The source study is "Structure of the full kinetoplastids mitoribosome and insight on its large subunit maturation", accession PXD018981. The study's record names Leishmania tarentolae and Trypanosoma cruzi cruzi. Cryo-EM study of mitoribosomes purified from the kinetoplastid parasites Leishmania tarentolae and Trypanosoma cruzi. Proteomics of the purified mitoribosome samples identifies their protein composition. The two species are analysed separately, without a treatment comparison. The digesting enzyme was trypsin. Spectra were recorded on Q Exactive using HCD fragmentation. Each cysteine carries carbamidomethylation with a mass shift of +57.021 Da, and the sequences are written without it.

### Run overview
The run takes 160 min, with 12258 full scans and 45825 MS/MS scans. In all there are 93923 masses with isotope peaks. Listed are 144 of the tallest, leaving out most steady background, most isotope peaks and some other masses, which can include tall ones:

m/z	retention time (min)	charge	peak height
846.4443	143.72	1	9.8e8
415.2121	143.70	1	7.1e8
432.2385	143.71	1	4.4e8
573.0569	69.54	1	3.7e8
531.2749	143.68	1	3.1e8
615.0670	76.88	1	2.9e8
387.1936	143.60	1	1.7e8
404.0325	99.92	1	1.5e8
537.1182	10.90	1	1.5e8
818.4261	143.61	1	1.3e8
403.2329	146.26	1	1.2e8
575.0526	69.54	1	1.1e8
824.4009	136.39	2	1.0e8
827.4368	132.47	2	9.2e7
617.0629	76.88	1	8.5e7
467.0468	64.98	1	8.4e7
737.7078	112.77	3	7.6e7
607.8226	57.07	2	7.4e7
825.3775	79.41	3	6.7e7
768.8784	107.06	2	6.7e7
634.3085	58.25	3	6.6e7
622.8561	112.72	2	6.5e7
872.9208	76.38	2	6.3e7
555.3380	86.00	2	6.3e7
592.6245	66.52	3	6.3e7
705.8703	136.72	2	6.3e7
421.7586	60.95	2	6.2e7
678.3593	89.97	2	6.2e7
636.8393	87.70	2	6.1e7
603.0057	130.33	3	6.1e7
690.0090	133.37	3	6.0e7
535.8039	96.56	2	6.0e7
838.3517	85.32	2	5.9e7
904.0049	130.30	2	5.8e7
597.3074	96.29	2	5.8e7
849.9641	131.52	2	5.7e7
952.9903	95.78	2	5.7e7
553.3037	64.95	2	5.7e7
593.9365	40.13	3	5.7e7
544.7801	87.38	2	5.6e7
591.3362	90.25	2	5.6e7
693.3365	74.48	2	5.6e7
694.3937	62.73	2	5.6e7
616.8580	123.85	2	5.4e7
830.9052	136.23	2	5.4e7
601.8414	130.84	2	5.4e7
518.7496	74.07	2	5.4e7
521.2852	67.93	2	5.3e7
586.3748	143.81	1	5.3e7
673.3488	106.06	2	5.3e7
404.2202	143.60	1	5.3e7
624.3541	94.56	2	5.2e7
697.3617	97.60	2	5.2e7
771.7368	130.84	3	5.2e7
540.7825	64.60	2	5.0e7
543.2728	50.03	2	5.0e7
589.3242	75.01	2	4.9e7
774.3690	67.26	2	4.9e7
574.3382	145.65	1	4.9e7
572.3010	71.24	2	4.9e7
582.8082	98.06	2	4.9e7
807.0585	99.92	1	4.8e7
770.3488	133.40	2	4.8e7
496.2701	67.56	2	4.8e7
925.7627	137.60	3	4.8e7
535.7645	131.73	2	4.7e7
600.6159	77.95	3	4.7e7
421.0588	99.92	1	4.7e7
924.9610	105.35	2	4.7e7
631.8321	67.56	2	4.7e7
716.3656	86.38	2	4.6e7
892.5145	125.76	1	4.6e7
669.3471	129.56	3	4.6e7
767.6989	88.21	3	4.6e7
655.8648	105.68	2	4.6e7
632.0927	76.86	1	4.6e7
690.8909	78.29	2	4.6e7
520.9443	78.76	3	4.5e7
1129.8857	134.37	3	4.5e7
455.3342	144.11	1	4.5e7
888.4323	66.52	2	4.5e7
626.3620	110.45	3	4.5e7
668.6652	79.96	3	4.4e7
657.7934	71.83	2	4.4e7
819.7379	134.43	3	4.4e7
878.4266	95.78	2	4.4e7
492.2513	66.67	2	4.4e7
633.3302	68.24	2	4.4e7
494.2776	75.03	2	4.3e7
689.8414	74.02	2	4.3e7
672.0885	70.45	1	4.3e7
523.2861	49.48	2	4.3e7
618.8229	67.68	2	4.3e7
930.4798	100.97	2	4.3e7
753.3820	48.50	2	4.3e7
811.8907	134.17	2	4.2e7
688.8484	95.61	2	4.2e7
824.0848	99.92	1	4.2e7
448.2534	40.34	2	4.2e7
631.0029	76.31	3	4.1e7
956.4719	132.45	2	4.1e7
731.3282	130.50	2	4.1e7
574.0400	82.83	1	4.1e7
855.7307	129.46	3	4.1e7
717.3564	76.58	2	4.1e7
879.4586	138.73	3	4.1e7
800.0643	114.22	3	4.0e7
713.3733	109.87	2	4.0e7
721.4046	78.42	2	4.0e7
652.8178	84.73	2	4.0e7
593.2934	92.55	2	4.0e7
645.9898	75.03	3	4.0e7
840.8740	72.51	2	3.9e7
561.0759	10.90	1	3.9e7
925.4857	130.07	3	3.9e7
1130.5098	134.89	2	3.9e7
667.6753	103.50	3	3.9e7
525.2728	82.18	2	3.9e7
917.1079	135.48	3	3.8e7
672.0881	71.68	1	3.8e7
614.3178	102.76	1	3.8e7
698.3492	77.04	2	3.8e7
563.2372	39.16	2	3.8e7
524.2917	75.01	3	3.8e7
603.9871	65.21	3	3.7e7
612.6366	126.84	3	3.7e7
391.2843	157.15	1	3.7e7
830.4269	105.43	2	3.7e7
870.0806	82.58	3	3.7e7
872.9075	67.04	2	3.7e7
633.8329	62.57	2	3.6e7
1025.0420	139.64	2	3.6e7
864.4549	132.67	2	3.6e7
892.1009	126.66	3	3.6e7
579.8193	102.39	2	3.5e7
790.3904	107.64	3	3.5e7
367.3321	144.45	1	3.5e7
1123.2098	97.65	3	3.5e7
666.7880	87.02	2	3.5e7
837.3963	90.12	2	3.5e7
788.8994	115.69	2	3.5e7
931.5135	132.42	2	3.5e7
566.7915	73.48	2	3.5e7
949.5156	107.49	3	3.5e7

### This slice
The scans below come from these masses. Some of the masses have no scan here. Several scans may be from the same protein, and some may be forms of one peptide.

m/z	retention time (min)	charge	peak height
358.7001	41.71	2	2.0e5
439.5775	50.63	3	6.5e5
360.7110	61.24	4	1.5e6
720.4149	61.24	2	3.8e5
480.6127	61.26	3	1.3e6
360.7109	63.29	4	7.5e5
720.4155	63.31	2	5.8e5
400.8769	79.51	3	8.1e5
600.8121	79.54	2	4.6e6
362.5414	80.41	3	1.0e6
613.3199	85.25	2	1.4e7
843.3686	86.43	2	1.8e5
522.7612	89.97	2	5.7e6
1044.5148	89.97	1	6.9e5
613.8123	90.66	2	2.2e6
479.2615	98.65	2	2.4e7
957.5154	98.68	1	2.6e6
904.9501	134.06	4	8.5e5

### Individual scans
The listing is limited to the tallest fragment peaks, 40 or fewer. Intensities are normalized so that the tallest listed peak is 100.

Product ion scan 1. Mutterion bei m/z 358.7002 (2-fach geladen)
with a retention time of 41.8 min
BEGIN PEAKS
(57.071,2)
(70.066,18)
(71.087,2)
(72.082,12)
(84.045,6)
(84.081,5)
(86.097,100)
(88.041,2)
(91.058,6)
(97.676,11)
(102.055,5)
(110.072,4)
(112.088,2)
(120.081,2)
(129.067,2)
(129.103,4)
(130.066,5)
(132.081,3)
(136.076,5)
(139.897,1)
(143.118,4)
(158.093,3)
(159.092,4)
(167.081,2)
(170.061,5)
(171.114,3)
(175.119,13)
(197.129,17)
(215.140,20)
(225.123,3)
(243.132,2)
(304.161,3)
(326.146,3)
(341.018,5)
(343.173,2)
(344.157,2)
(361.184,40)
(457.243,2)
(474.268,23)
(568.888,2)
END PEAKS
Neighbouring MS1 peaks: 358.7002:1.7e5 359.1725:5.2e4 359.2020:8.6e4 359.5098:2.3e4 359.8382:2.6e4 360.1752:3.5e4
Assigned peaks: nothing assigned
Suggested sequence: unknown

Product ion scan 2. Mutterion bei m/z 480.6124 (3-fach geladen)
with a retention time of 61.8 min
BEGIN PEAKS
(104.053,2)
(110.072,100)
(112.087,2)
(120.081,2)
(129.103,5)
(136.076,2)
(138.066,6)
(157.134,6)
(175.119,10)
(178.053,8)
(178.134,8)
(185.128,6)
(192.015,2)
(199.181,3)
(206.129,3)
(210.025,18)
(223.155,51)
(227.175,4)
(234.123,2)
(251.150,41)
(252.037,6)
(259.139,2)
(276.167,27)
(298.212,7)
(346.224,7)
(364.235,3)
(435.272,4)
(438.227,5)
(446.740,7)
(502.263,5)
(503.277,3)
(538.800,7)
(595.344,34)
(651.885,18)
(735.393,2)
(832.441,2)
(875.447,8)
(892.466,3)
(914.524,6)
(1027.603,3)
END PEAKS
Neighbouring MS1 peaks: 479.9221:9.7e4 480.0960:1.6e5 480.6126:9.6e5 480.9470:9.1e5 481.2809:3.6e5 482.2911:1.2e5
Assigned peaks:
175.119,y1
276.167,y2
502.263,y4
892.466,y7
446.740,y7++
503.277,y8++
538.800,y9++
595.344,y10++
651.885,y11++
251.150,b2
364.235,b3
435.272,b4
259.139,y2-NH3
875.447,y7-NH3
438.227,y7-NH3++
346.224,b3-H2O
223.155,a2
157.134,internal LA-CO
185.128,internal LA
199.181,internal LL-CO
227.175,internal LL
298.212,internal LLA
110.072,Imm-H
112.087,Imm-R-NH3
Suggested sequence: HLLAIPHRPETR - 99%
Source protein: Uncharacterized protein (LtaPh_3658400, A0A640L1K6)

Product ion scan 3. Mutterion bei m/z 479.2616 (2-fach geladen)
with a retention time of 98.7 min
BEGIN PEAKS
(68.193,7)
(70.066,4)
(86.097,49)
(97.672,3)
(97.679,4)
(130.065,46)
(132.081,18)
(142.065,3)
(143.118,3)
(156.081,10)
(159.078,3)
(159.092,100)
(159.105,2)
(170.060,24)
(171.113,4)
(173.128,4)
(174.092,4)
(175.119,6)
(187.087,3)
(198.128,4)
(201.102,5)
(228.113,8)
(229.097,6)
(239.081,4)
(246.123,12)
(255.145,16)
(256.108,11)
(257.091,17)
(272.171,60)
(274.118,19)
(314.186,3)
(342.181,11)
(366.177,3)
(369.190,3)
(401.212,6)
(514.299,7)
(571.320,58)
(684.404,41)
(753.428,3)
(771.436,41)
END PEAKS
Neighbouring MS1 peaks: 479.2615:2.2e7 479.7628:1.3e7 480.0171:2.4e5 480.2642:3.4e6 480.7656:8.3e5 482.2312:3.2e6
Assigned peaks:
175.119,y1
272.171,y2
401.212,y3
514.299,y4
571.320,y5
684.404,y6
771.436,y7
274.118,b2
255.145,y2-NH3
753.428,y7-H2O
256.108,b2-H2O
369.190,b3-H2O
246.123,a2
143.118,internal IG-CO
171.113,internal IG
70.066,Imm-P
86.097,Imm-L/I
159.092,Imm-W
Suggested sequence: WSIGLEPR - 99%
Source protein: Uncharacterized protein (C3747_146g35, A0A2V2W7M5, Trypanosoma cruzi)

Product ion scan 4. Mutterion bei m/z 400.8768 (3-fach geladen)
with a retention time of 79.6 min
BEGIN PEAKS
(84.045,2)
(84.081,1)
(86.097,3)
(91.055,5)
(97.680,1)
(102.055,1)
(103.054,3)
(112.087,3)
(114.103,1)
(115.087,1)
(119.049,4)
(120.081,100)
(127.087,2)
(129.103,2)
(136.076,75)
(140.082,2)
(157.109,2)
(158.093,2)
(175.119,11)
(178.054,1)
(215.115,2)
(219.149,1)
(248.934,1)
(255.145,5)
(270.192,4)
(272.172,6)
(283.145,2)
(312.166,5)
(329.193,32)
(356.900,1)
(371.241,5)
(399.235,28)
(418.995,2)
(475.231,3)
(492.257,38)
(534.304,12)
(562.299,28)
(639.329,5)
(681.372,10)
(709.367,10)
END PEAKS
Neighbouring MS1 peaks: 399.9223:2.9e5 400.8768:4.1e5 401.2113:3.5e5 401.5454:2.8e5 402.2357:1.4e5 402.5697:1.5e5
Assigned peaks:
175.119,y1
272.172,y2
329.193,y3
492.257,y4
639.329,y5
270.192,b2
399.235,b3
562.299,b4
709.367,b5
157.109,y1-H2O
158.093,y1-NH3
255.145,y2-NH3
312.166,y3-NH3
475.231,y4-NH3
127.087,b2-NH3++
371.241,a3
534.304,a4
681.372,a5
84.045,Imm-E-H2O
86.097,Imm-L/I
102.055,Imm-E
112.087,Imm-R-NH3
120.081,Imm-F
136.076,Imm-Y
Suggested sequence: RLEYFYGPR - 99%
Source protein: Uncharacterized protein (LtaPh_3658400, A0A640L1K6)

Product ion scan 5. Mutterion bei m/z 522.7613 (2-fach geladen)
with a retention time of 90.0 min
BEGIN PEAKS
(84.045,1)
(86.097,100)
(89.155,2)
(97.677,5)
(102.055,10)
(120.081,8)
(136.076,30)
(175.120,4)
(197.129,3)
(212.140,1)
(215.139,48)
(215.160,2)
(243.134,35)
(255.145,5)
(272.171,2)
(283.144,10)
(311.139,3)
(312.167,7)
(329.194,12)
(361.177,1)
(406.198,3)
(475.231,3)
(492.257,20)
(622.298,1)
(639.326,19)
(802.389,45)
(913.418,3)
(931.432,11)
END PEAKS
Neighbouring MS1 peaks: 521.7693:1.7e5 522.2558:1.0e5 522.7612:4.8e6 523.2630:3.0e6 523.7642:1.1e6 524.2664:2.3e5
Compared with scan 4, this peptide measures about 156.10 Da lighter. Recurring here: that scan's y1, y2, y3, y4 and y5. Moved by the same mass: that scan's b3 to 243.134 (b2 here), b4 to 406.198 (b3 here).
Assigned peaks:
175.120,y1
272.171,y2
329.194,y3
492.257,y4
639.326,y5
802.389,y6
931.432,y7
243.134,b2
406.198,b3
255.145,y2-NH3
312.167,y3-NH3
475.231,y4-NH3
622.298,y5-NH3
913.418,y7-H2O
215.139,a2
283.144,internal YF-CO
311.139,internal YF
84.045,Imm-E-H2O
86.097,Imm-L/I
102.055,Imm-E
120.081,Imm-F
136.076,Imm-Y
Suggested sequence: LEYFYGPR - 99%
Source protein: Uncharacterized protein (LtaPh_3658400, A0A640L1K6)

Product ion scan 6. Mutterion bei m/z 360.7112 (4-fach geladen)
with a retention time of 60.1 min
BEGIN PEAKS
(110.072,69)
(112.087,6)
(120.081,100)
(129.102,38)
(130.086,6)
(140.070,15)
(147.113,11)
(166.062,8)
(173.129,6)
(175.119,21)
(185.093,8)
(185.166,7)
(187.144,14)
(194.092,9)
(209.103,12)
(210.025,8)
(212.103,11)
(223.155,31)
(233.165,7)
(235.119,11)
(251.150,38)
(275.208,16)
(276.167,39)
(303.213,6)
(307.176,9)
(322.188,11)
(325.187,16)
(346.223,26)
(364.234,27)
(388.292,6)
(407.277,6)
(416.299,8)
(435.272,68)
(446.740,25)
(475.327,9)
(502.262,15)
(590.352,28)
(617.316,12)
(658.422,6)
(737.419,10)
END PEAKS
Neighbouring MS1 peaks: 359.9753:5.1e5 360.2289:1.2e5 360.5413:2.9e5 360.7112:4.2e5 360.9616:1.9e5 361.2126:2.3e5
The same neutral mass as scan 2, at another charge, but 2 min earlier. The peaks in common include that scan's b2, b3, b4, y1, y2, y4 and y7++.
Assigned peaks:
175.119,y1
276.167,y2
502.262,y4
446.740,y7++
251.150,b2
364.234,b3
435.272,b4
346.223,b3-H2O
223.155,a2
407.277,a4
235.119,internal PH
617.316,internal PHRPE
110.072,Imm-H
112.087,Imm-R-NH3
Suggested sequence: HLLAIPHRPETR - 99%
Source protein: Uncharacterized protein (LtaPh_3658400, A0A640L1K6)

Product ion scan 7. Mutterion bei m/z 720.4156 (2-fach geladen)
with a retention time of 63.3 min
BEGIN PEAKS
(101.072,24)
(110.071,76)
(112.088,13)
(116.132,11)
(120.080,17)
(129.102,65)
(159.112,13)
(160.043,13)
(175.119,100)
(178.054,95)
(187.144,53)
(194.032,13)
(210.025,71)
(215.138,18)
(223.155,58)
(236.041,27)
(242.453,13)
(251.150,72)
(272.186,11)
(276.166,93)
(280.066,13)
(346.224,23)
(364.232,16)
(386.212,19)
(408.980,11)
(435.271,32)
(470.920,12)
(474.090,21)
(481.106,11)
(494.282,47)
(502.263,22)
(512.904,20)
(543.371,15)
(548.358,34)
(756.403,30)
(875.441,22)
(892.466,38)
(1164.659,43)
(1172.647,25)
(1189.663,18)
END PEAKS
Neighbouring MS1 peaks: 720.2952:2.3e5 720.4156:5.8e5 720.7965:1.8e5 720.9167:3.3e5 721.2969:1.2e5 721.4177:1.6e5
Same neutral mass as scan 6, in a different charge state, but 3 min later. Recurring here: that scan's b2, b3, b4, y1, y2 and y4.
Assigned peaks:
175.119,y1
276.166,y2
502.263,y4
892.466,y7
1189.663,y10
251.150,b2
364.232,b3
435.271,b4
548.358,b5
1164.659,b10
875.441,y7-NH3
494.282,y8-H2O++
1172.647,y10-NH3
346.224,b3-H2O
223.155,a2
110.071,Imm-H
112.088,Imm-R-NH3
Suggested sequence: HLLAIPHRPETR - 99%
Source protein: Uncharacterized protein (LtaPh_3658400, A0A640L1K6)

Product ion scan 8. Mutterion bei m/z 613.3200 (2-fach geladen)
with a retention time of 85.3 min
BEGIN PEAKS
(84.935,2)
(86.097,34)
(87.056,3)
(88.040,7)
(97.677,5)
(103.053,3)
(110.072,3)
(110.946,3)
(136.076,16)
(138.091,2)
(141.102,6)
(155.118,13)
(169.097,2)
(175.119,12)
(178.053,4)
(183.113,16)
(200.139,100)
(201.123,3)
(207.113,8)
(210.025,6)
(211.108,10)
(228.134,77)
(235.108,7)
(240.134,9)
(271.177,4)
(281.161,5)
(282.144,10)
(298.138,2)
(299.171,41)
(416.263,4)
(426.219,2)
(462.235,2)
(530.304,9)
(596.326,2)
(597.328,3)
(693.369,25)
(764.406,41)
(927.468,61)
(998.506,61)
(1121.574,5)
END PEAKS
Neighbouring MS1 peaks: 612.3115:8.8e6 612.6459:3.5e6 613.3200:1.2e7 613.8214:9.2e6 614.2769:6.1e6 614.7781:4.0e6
Assigned peaks:
175.119,y1
416.263,y4
530.304,y5
693.369,y6
764.406,y7
927.468,y8
998.506,y9
228.134,b2
299.171,b3
462.235,b4
211.108,b2-NH3
281.161,b3-H2O
282.144,b3-NH3
87.056,a1
200.139,a2
271.177,a3
207.113,internal AY-CO
235.108,internal AY
86.097,Imm-L/I
136.076,Imm-Y
Suggested sequence: NLAYAYNGALR - 99%
Source protein: Uncharacterized protein (C3747_146g35, A0A2V2W7M5, Trypanosoma cruzi)

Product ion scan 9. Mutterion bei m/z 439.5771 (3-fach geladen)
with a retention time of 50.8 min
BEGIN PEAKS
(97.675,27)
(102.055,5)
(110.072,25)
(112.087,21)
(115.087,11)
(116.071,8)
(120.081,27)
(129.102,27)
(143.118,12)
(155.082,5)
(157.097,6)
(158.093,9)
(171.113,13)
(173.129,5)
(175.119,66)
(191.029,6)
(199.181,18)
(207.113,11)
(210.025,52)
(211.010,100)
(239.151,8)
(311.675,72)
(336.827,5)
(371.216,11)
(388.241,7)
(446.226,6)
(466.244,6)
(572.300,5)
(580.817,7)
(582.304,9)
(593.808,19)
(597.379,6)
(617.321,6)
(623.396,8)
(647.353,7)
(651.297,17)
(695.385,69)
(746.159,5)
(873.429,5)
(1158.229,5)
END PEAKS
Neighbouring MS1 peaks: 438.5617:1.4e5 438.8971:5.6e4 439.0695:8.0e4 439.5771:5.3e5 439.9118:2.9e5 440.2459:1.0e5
Assigned peaks: nothing assigned
Suggested sequence: not identified

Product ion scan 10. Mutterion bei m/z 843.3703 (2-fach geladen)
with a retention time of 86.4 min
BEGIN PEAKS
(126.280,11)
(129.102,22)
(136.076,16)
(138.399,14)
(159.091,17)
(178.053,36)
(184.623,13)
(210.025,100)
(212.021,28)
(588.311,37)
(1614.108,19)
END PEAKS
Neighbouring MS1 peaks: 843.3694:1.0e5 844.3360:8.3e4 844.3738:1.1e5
Assigned peaks:
129.102,y1-H2O
Suggested sequence: KGQHSHDTDTEDSTK - 55%
Source protein: Mucin-associated surface protein (MASP), putative (Tc00.1047053509075.40, Q4D8V5, Trypanosoma cruzi), if the peptide is right

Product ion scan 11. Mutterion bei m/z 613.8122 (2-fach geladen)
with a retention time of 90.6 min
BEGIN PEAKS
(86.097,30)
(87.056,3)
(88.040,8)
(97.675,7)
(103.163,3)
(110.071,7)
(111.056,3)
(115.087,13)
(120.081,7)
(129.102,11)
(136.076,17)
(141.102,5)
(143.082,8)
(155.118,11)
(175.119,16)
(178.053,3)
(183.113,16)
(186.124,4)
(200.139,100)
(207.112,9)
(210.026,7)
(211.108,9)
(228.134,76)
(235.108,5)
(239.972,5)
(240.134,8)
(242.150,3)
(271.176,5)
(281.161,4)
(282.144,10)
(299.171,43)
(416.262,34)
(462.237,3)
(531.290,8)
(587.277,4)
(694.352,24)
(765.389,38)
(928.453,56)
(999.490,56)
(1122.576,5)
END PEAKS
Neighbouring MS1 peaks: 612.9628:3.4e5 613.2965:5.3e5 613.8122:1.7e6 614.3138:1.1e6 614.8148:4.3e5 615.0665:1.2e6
Compared with scan 8, the neutral mass is about 0.98 Da heavier. Shared peaks include that scan's b2, b3, b4, y1 and y4. Moved by the same mass: scan 8's y5 to 531.290, y6 to 694.352, y7 to 765.389, y8 to 928.453, y9 to 999.490.
Assigned peaks:
175.119,y1
416.262,y4
531.290,y5
694.352,y6
765.389,y7
928.453,y8
999.490,y9
228.134,b2
299.171,b3
462.237,b4
211.108,b2-NH3
281.161,b3-H2O
282.144,b3-NH3
87.056,a1
200.139,a2
271.176,a3
207.112,internal AY-CO
235.108,internal AY
242.150,internal GAL
86.097,Imm-L/I
136.076,Imm-Y
Suggested sequence: NLAYAYN[Deamidated]GALR - 99%
Source protein: Uncharacterized protein (C3747_146g35, A0A2V2W7M5, Trypanosoma cruzi)

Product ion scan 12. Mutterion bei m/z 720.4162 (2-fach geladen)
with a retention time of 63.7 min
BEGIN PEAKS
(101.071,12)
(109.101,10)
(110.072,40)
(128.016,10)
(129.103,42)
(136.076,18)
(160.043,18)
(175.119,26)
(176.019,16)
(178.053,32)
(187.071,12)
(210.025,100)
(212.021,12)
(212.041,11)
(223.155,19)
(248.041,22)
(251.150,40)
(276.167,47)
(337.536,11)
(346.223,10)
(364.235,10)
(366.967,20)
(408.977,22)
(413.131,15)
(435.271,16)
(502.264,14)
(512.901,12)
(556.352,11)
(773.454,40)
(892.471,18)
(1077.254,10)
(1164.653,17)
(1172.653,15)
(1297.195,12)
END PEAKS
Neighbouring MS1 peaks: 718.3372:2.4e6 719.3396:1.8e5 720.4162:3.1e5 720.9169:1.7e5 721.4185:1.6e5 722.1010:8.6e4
The same precursor as scan 7 and at about the same time. The peaks in common include scan 7's b2, b3, b4, b10, y1, y2, y4 and y7.
Assigned peaks:
175.119,y1
276.167,y2
502.264,y4
892.471,y7
251.150,b2
364.235,b3
435.271,b4
1164.653,b10
1172.653,y10-NH3
346.223,b3-H2O
223.155,a2
110.072,Imm-H
Suggested sequence: HLLAIPHRPETR - 99%
Source protein: Uncharacterized protein (LtaPh_3658400, A0A640L1K6)

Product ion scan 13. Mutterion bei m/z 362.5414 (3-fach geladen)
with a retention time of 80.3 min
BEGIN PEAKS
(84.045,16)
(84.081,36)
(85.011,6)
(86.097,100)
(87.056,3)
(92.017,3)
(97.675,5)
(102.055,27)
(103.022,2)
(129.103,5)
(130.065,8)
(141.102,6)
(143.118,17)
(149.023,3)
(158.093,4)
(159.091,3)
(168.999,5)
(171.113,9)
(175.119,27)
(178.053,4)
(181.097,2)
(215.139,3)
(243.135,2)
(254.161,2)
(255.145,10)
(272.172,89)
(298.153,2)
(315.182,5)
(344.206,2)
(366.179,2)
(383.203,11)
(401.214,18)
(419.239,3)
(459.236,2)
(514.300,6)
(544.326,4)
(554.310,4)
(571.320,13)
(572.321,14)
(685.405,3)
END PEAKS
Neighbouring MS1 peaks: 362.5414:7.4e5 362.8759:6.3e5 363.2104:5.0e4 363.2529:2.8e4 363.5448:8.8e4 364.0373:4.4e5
Relative to scan 3, this peptide measures about 128.09 Da heavier. Shared peaks include that scan's y1, y2, y3, y4 and y5.
Assigned peaks:
175.119,y1
272.172,y2
401.214,y3
514.300,y4
571.320,y5
315.182,b2
158.093,b2++
572.321,b5
685.405,b6
254.161,y2-H2O
255.145,y2-NH3
383.203,y3-H2O
298.153,b2-NH3
554.310,b5-H2O
544.326,a5
143.118,internal IG-CO
171.113,internal IG
215.139,internal LE-CO
243.135,internal LE
84.045,Imm-E-H2O
84.081,Imm-K-NH3
86.097,Imm-L/I
102.055,Imm-E
159.091,Imm-W
Suggested sequence: KWSIGLEPR - 99%
Source protein: Uncharacterized protein (C3747_146g35, A0A2V2W7M5, Trypanosoma cruzi)

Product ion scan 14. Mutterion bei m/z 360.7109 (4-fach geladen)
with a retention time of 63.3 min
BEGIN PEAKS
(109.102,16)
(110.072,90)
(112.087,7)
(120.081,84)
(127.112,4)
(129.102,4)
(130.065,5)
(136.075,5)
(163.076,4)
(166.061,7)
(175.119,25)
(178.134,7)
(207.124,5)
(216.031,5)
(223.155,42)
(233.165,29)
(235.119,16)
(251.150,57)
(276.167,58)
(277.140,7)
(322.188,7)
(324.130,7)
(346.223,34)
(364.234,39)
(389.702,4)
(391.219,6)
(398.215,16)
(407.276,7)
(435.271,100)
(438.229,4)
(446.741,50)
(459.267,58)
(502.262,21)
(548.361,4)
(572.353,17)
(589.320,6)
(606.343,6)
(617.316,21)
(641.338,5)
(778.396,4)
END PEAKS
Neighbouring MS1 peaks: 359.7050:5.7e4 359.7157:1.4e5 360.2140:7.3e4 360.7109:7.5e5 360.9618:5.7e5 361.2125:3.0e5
Same neutral mass as scan 2, in a different charge state. Shared peaks include scan 2's b2, b3, b4, y1, y2, y4 and y7++.
Assigned peaks:
175.119,y1
276.167,y2
502.262,y4
398.215,y6++
446.741,y7++
251.150,b2
364.234,b3
435.271,b4
548.361,b5
641.338,y5-NH3
778.396,y6-NH3
389.702,y6-NH3++
438.229,y7-NH3++
346.223,b3-H2O
223.155,a2
407.276,a4
207.124,internal PH-CO
235.119,internal PH
391.219,internal PHR
617.316,internal PHRPE
110.072,Imm-H
112.087,Imm-R-NH3
Suggested sequence: HLLAIPHRPETR - 99%
Source protein: Uncharacterized protein (LtaPh_3658400, A0A640L1K6)

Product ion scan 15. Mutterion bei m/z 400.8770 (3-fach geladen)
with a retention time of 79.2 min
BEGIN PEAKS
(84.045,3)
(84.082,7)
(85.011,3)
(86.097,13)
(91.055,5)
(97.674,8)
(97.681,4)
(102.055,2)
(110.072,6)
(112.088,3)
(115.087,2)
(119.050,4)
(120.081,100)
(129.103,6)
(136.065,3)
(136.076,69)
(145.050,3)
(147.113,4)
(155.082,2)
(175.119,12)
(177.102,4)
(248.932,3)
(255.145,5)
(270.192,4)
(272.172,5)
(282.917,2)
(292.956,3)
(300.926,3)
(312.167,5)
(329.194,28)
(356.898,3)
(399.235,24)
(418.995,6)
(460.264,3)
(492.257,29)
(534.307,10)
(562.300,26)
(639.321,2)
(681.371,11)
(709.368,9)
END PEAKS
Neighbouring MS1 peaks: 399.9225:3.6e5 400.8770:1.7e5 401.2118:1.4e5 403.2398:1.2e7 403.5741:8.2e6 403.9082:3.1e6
Same precursor as scan 4 and at about the same time. Shared peaks include that scan's b3, b4, b5, y1, y2, y3, y4 and y5.
Assigned peaks:
175.119,y1
272.172,y2
329.194,y3
492.257,y4
639.321,y5
270.192,b2
399.235,b3
562.300,b4
709.368,b5
255.145,y2-NH3
312.167,y3-NH3
534.307,a4
681.371,a5
155.082,internal GP
84.045,Imm-E-H2O
86.097,Imm-L/I
102.055,Imm-E
112.088,Imm-R-NH3
120.081,Imm-F
136.076,Imm-Y
Suggested sequence: RLEYFYGPR - 99%
Source protein: Uncharacterized protein (LtaPh_3658400, A0A640L1K6)

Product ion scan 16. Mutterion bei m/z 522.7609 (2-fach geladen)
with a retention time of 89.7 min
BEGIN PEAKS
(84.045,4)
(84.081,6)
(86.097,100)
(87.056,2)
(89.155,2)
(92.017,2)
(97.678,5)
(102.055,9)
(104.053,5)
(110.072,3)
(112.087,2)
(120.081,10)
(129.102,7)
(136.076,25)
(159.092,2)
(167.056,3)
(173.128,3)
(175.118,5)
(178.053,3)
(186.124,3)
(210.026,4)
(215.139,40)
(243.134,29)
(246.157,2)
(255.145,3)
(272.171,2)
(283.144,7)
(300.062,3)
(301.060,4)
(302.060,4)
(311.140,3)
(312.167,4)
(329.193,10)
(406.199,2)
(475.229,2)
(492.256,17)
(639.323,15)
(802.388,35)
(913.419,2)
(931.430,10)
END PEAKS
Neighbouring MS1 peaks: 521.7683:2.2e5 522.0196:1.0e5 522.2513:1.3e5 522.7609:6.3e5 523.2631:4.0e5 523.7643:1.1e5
Same precursor as scan 5 and at about the same time. Shared peaks include scan 5's b3, y1, y2, y3, y4, y5, y6 and y7.
Assigned peaks:
175.118,y1
272.171,y2
329.193,y3
492.256,y4
639.323,y5
802.388,y6
931.430,y7
243.134,b2
406.199,b3
255.145,y2-NH3
312.167,y3-NH3
475.229,y4-NH3
913.419,y7-H2O
215.139,a2
283.144,internal YF-CO
311.140,internal YF
84.045,Imm-E-H2O
86.097,Imm-L/I
102.055,Imm-E
112.087,Imm-R-NH3
120.081,Imm-F
136.076,Imm-Y
Suggested sequence: LEYFYGPR - 99%
Source protein: Uncharacterized protein (LtaPh_3658400, A0A640L1K6)

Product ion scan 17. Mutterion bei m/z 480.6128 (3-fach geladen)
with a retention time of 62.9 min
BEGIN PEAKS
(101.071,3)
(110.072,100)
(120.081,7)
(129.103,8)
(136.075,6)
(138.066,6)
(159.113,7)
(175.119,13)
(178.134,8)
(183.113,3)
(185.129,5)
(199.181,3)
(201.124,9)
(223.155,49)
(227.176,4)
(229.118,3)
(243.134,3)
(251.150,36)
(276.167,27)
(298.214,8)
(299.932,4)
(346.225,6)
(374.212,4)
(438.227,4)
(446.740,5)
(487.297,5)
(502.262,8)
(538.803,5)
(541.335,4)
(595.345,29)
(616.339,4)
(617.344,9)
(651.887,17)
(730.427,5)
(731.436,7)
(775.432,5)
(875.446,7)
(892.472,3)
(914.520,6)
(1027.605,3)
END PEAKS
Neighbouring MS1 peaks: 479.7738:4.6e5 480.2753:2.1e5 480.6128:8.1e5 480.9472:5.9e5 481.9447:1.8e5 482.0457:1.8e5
The same neutral mass as scan 7, at another charge and at about the same time. The peaks in common include that scan's b2, y1, y2, y4 and y7.
Assigned peaks:
175.119,y1
276.167,y2
502.262,y4
892.472,y7
446.740,y7++
538.803,y9++
595.345,y10++
651.887,y11++
251.150,b2
875.446,y7-NH3
438.227,y7-NH3++
346.225,b3-H2O
223.155,a2
185.129,internal LA
199.181,internal LL-CO
227.176,internal LL
298.214,internal LLA
110.072,Imm-H
Suggested sequence: HLLAIPHRPETR - 99%
Source protein: Uncharacterized protein (LtaPh_3658400, A0A640L1K6)

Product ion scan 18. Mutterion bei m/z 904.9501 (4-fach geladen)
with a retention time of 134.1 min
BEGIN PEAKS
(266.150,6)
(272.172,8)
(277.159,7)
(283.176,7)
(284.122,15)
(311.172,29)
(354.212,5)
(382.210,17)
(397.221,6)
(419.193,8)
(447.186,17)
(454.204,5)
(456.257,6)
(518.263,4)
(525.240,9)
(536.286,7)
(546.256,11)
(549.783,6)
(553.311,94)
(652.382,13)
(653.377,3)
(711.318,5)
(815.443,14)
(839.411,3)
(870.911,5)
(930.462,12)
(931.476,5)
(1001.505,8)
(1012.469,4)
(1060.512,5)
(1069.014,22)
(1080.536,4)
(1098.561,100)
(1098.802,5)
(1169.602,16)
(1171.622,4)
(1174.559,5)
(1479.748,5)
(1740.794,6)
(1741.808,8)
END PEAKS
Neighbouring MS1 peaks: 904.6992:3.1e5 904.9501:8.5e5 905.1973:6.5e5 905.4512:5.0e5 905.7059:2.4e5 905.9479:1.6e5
Assigned peaks: nothing assigned
Suggested sequence: no reliable match

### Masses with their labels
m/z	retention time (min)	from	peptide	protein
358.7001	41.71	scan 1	unknown	-
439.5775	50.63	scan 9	unknown	-
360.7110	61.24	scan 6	HLLAIPHRPETR	Uncharacterized protein (A0A640L1K6)
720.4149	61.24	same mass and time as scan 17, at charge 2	HLLAIPHRPETR	Uncharacterized protein (A0A640L1K6)
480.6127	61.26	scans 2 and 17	HLLAIPHRPETR	Uncharacterized protein (A0A640L1K6)
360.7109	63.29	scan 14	HLLAIPHRPETR	Uncharacterized protein (A0A640L1K6)
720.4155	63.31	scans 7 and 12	HLLAIPHRPETR	Uncharacterized protein (A0A640L1K6)
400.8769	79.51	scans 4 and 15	RLEYFYGPR	Uncharacterized protein (A0A640L1K6)
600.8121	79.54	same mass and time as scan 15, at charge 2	RLEYFYGPR	Uncharacterized protein (A0A640L1K6)
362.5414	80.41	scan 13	KWSIGLEPR	Uncharacterized protein (A0A2V2W7M5)
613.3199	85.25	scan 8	NLAYAYNGALR	Uncharacterized protein (A0A2V2W7M5)
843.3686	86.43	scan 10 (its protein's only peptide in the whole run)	KGQHSHDTDTEDSTK (uncertain)	Mucin-associated surface protein (MASP), putative (Q4D8V5), if the peptide is right (rests on one peptide)
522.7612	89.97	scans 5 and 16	LEYFYGPR	Uncharacterized protein (A0A640L1K6)
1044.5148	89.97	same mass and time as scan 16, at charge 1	LEYFYGPR	Uncharacterized protein (A0A640L1K6)
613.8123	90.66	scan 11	NLAYAYN[Deamidated]GALR	Uncharacterized protein (A0A2V2W7M5)
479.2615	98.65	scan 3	WSIGLEPR	Uncharacterized protein (A0A2V2W7M5)
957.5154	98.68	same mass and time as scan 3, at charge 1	WSIGLEPR	Uncharacterized protein (A0A2V2W7M5)
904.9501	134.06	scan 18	unknown	-

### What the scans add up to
- Scans 2, 4, 5, 6, 7, 12, 14, 15, 16 and 17: 3 peptides of Uncharacterized protein (LtaPh_3658400, A0A640L1K6). These scans cover residues 282-290 and 307-318 of its 322 residues.
- Scans 3, 8, 11 and 13: 3 peptides of Uncharacterized protein (C3747_146g35, A0A2V2W7M5, Trypanosoma cruzi). These scans cover residues 45-53 and 65-75 of its 677 residues.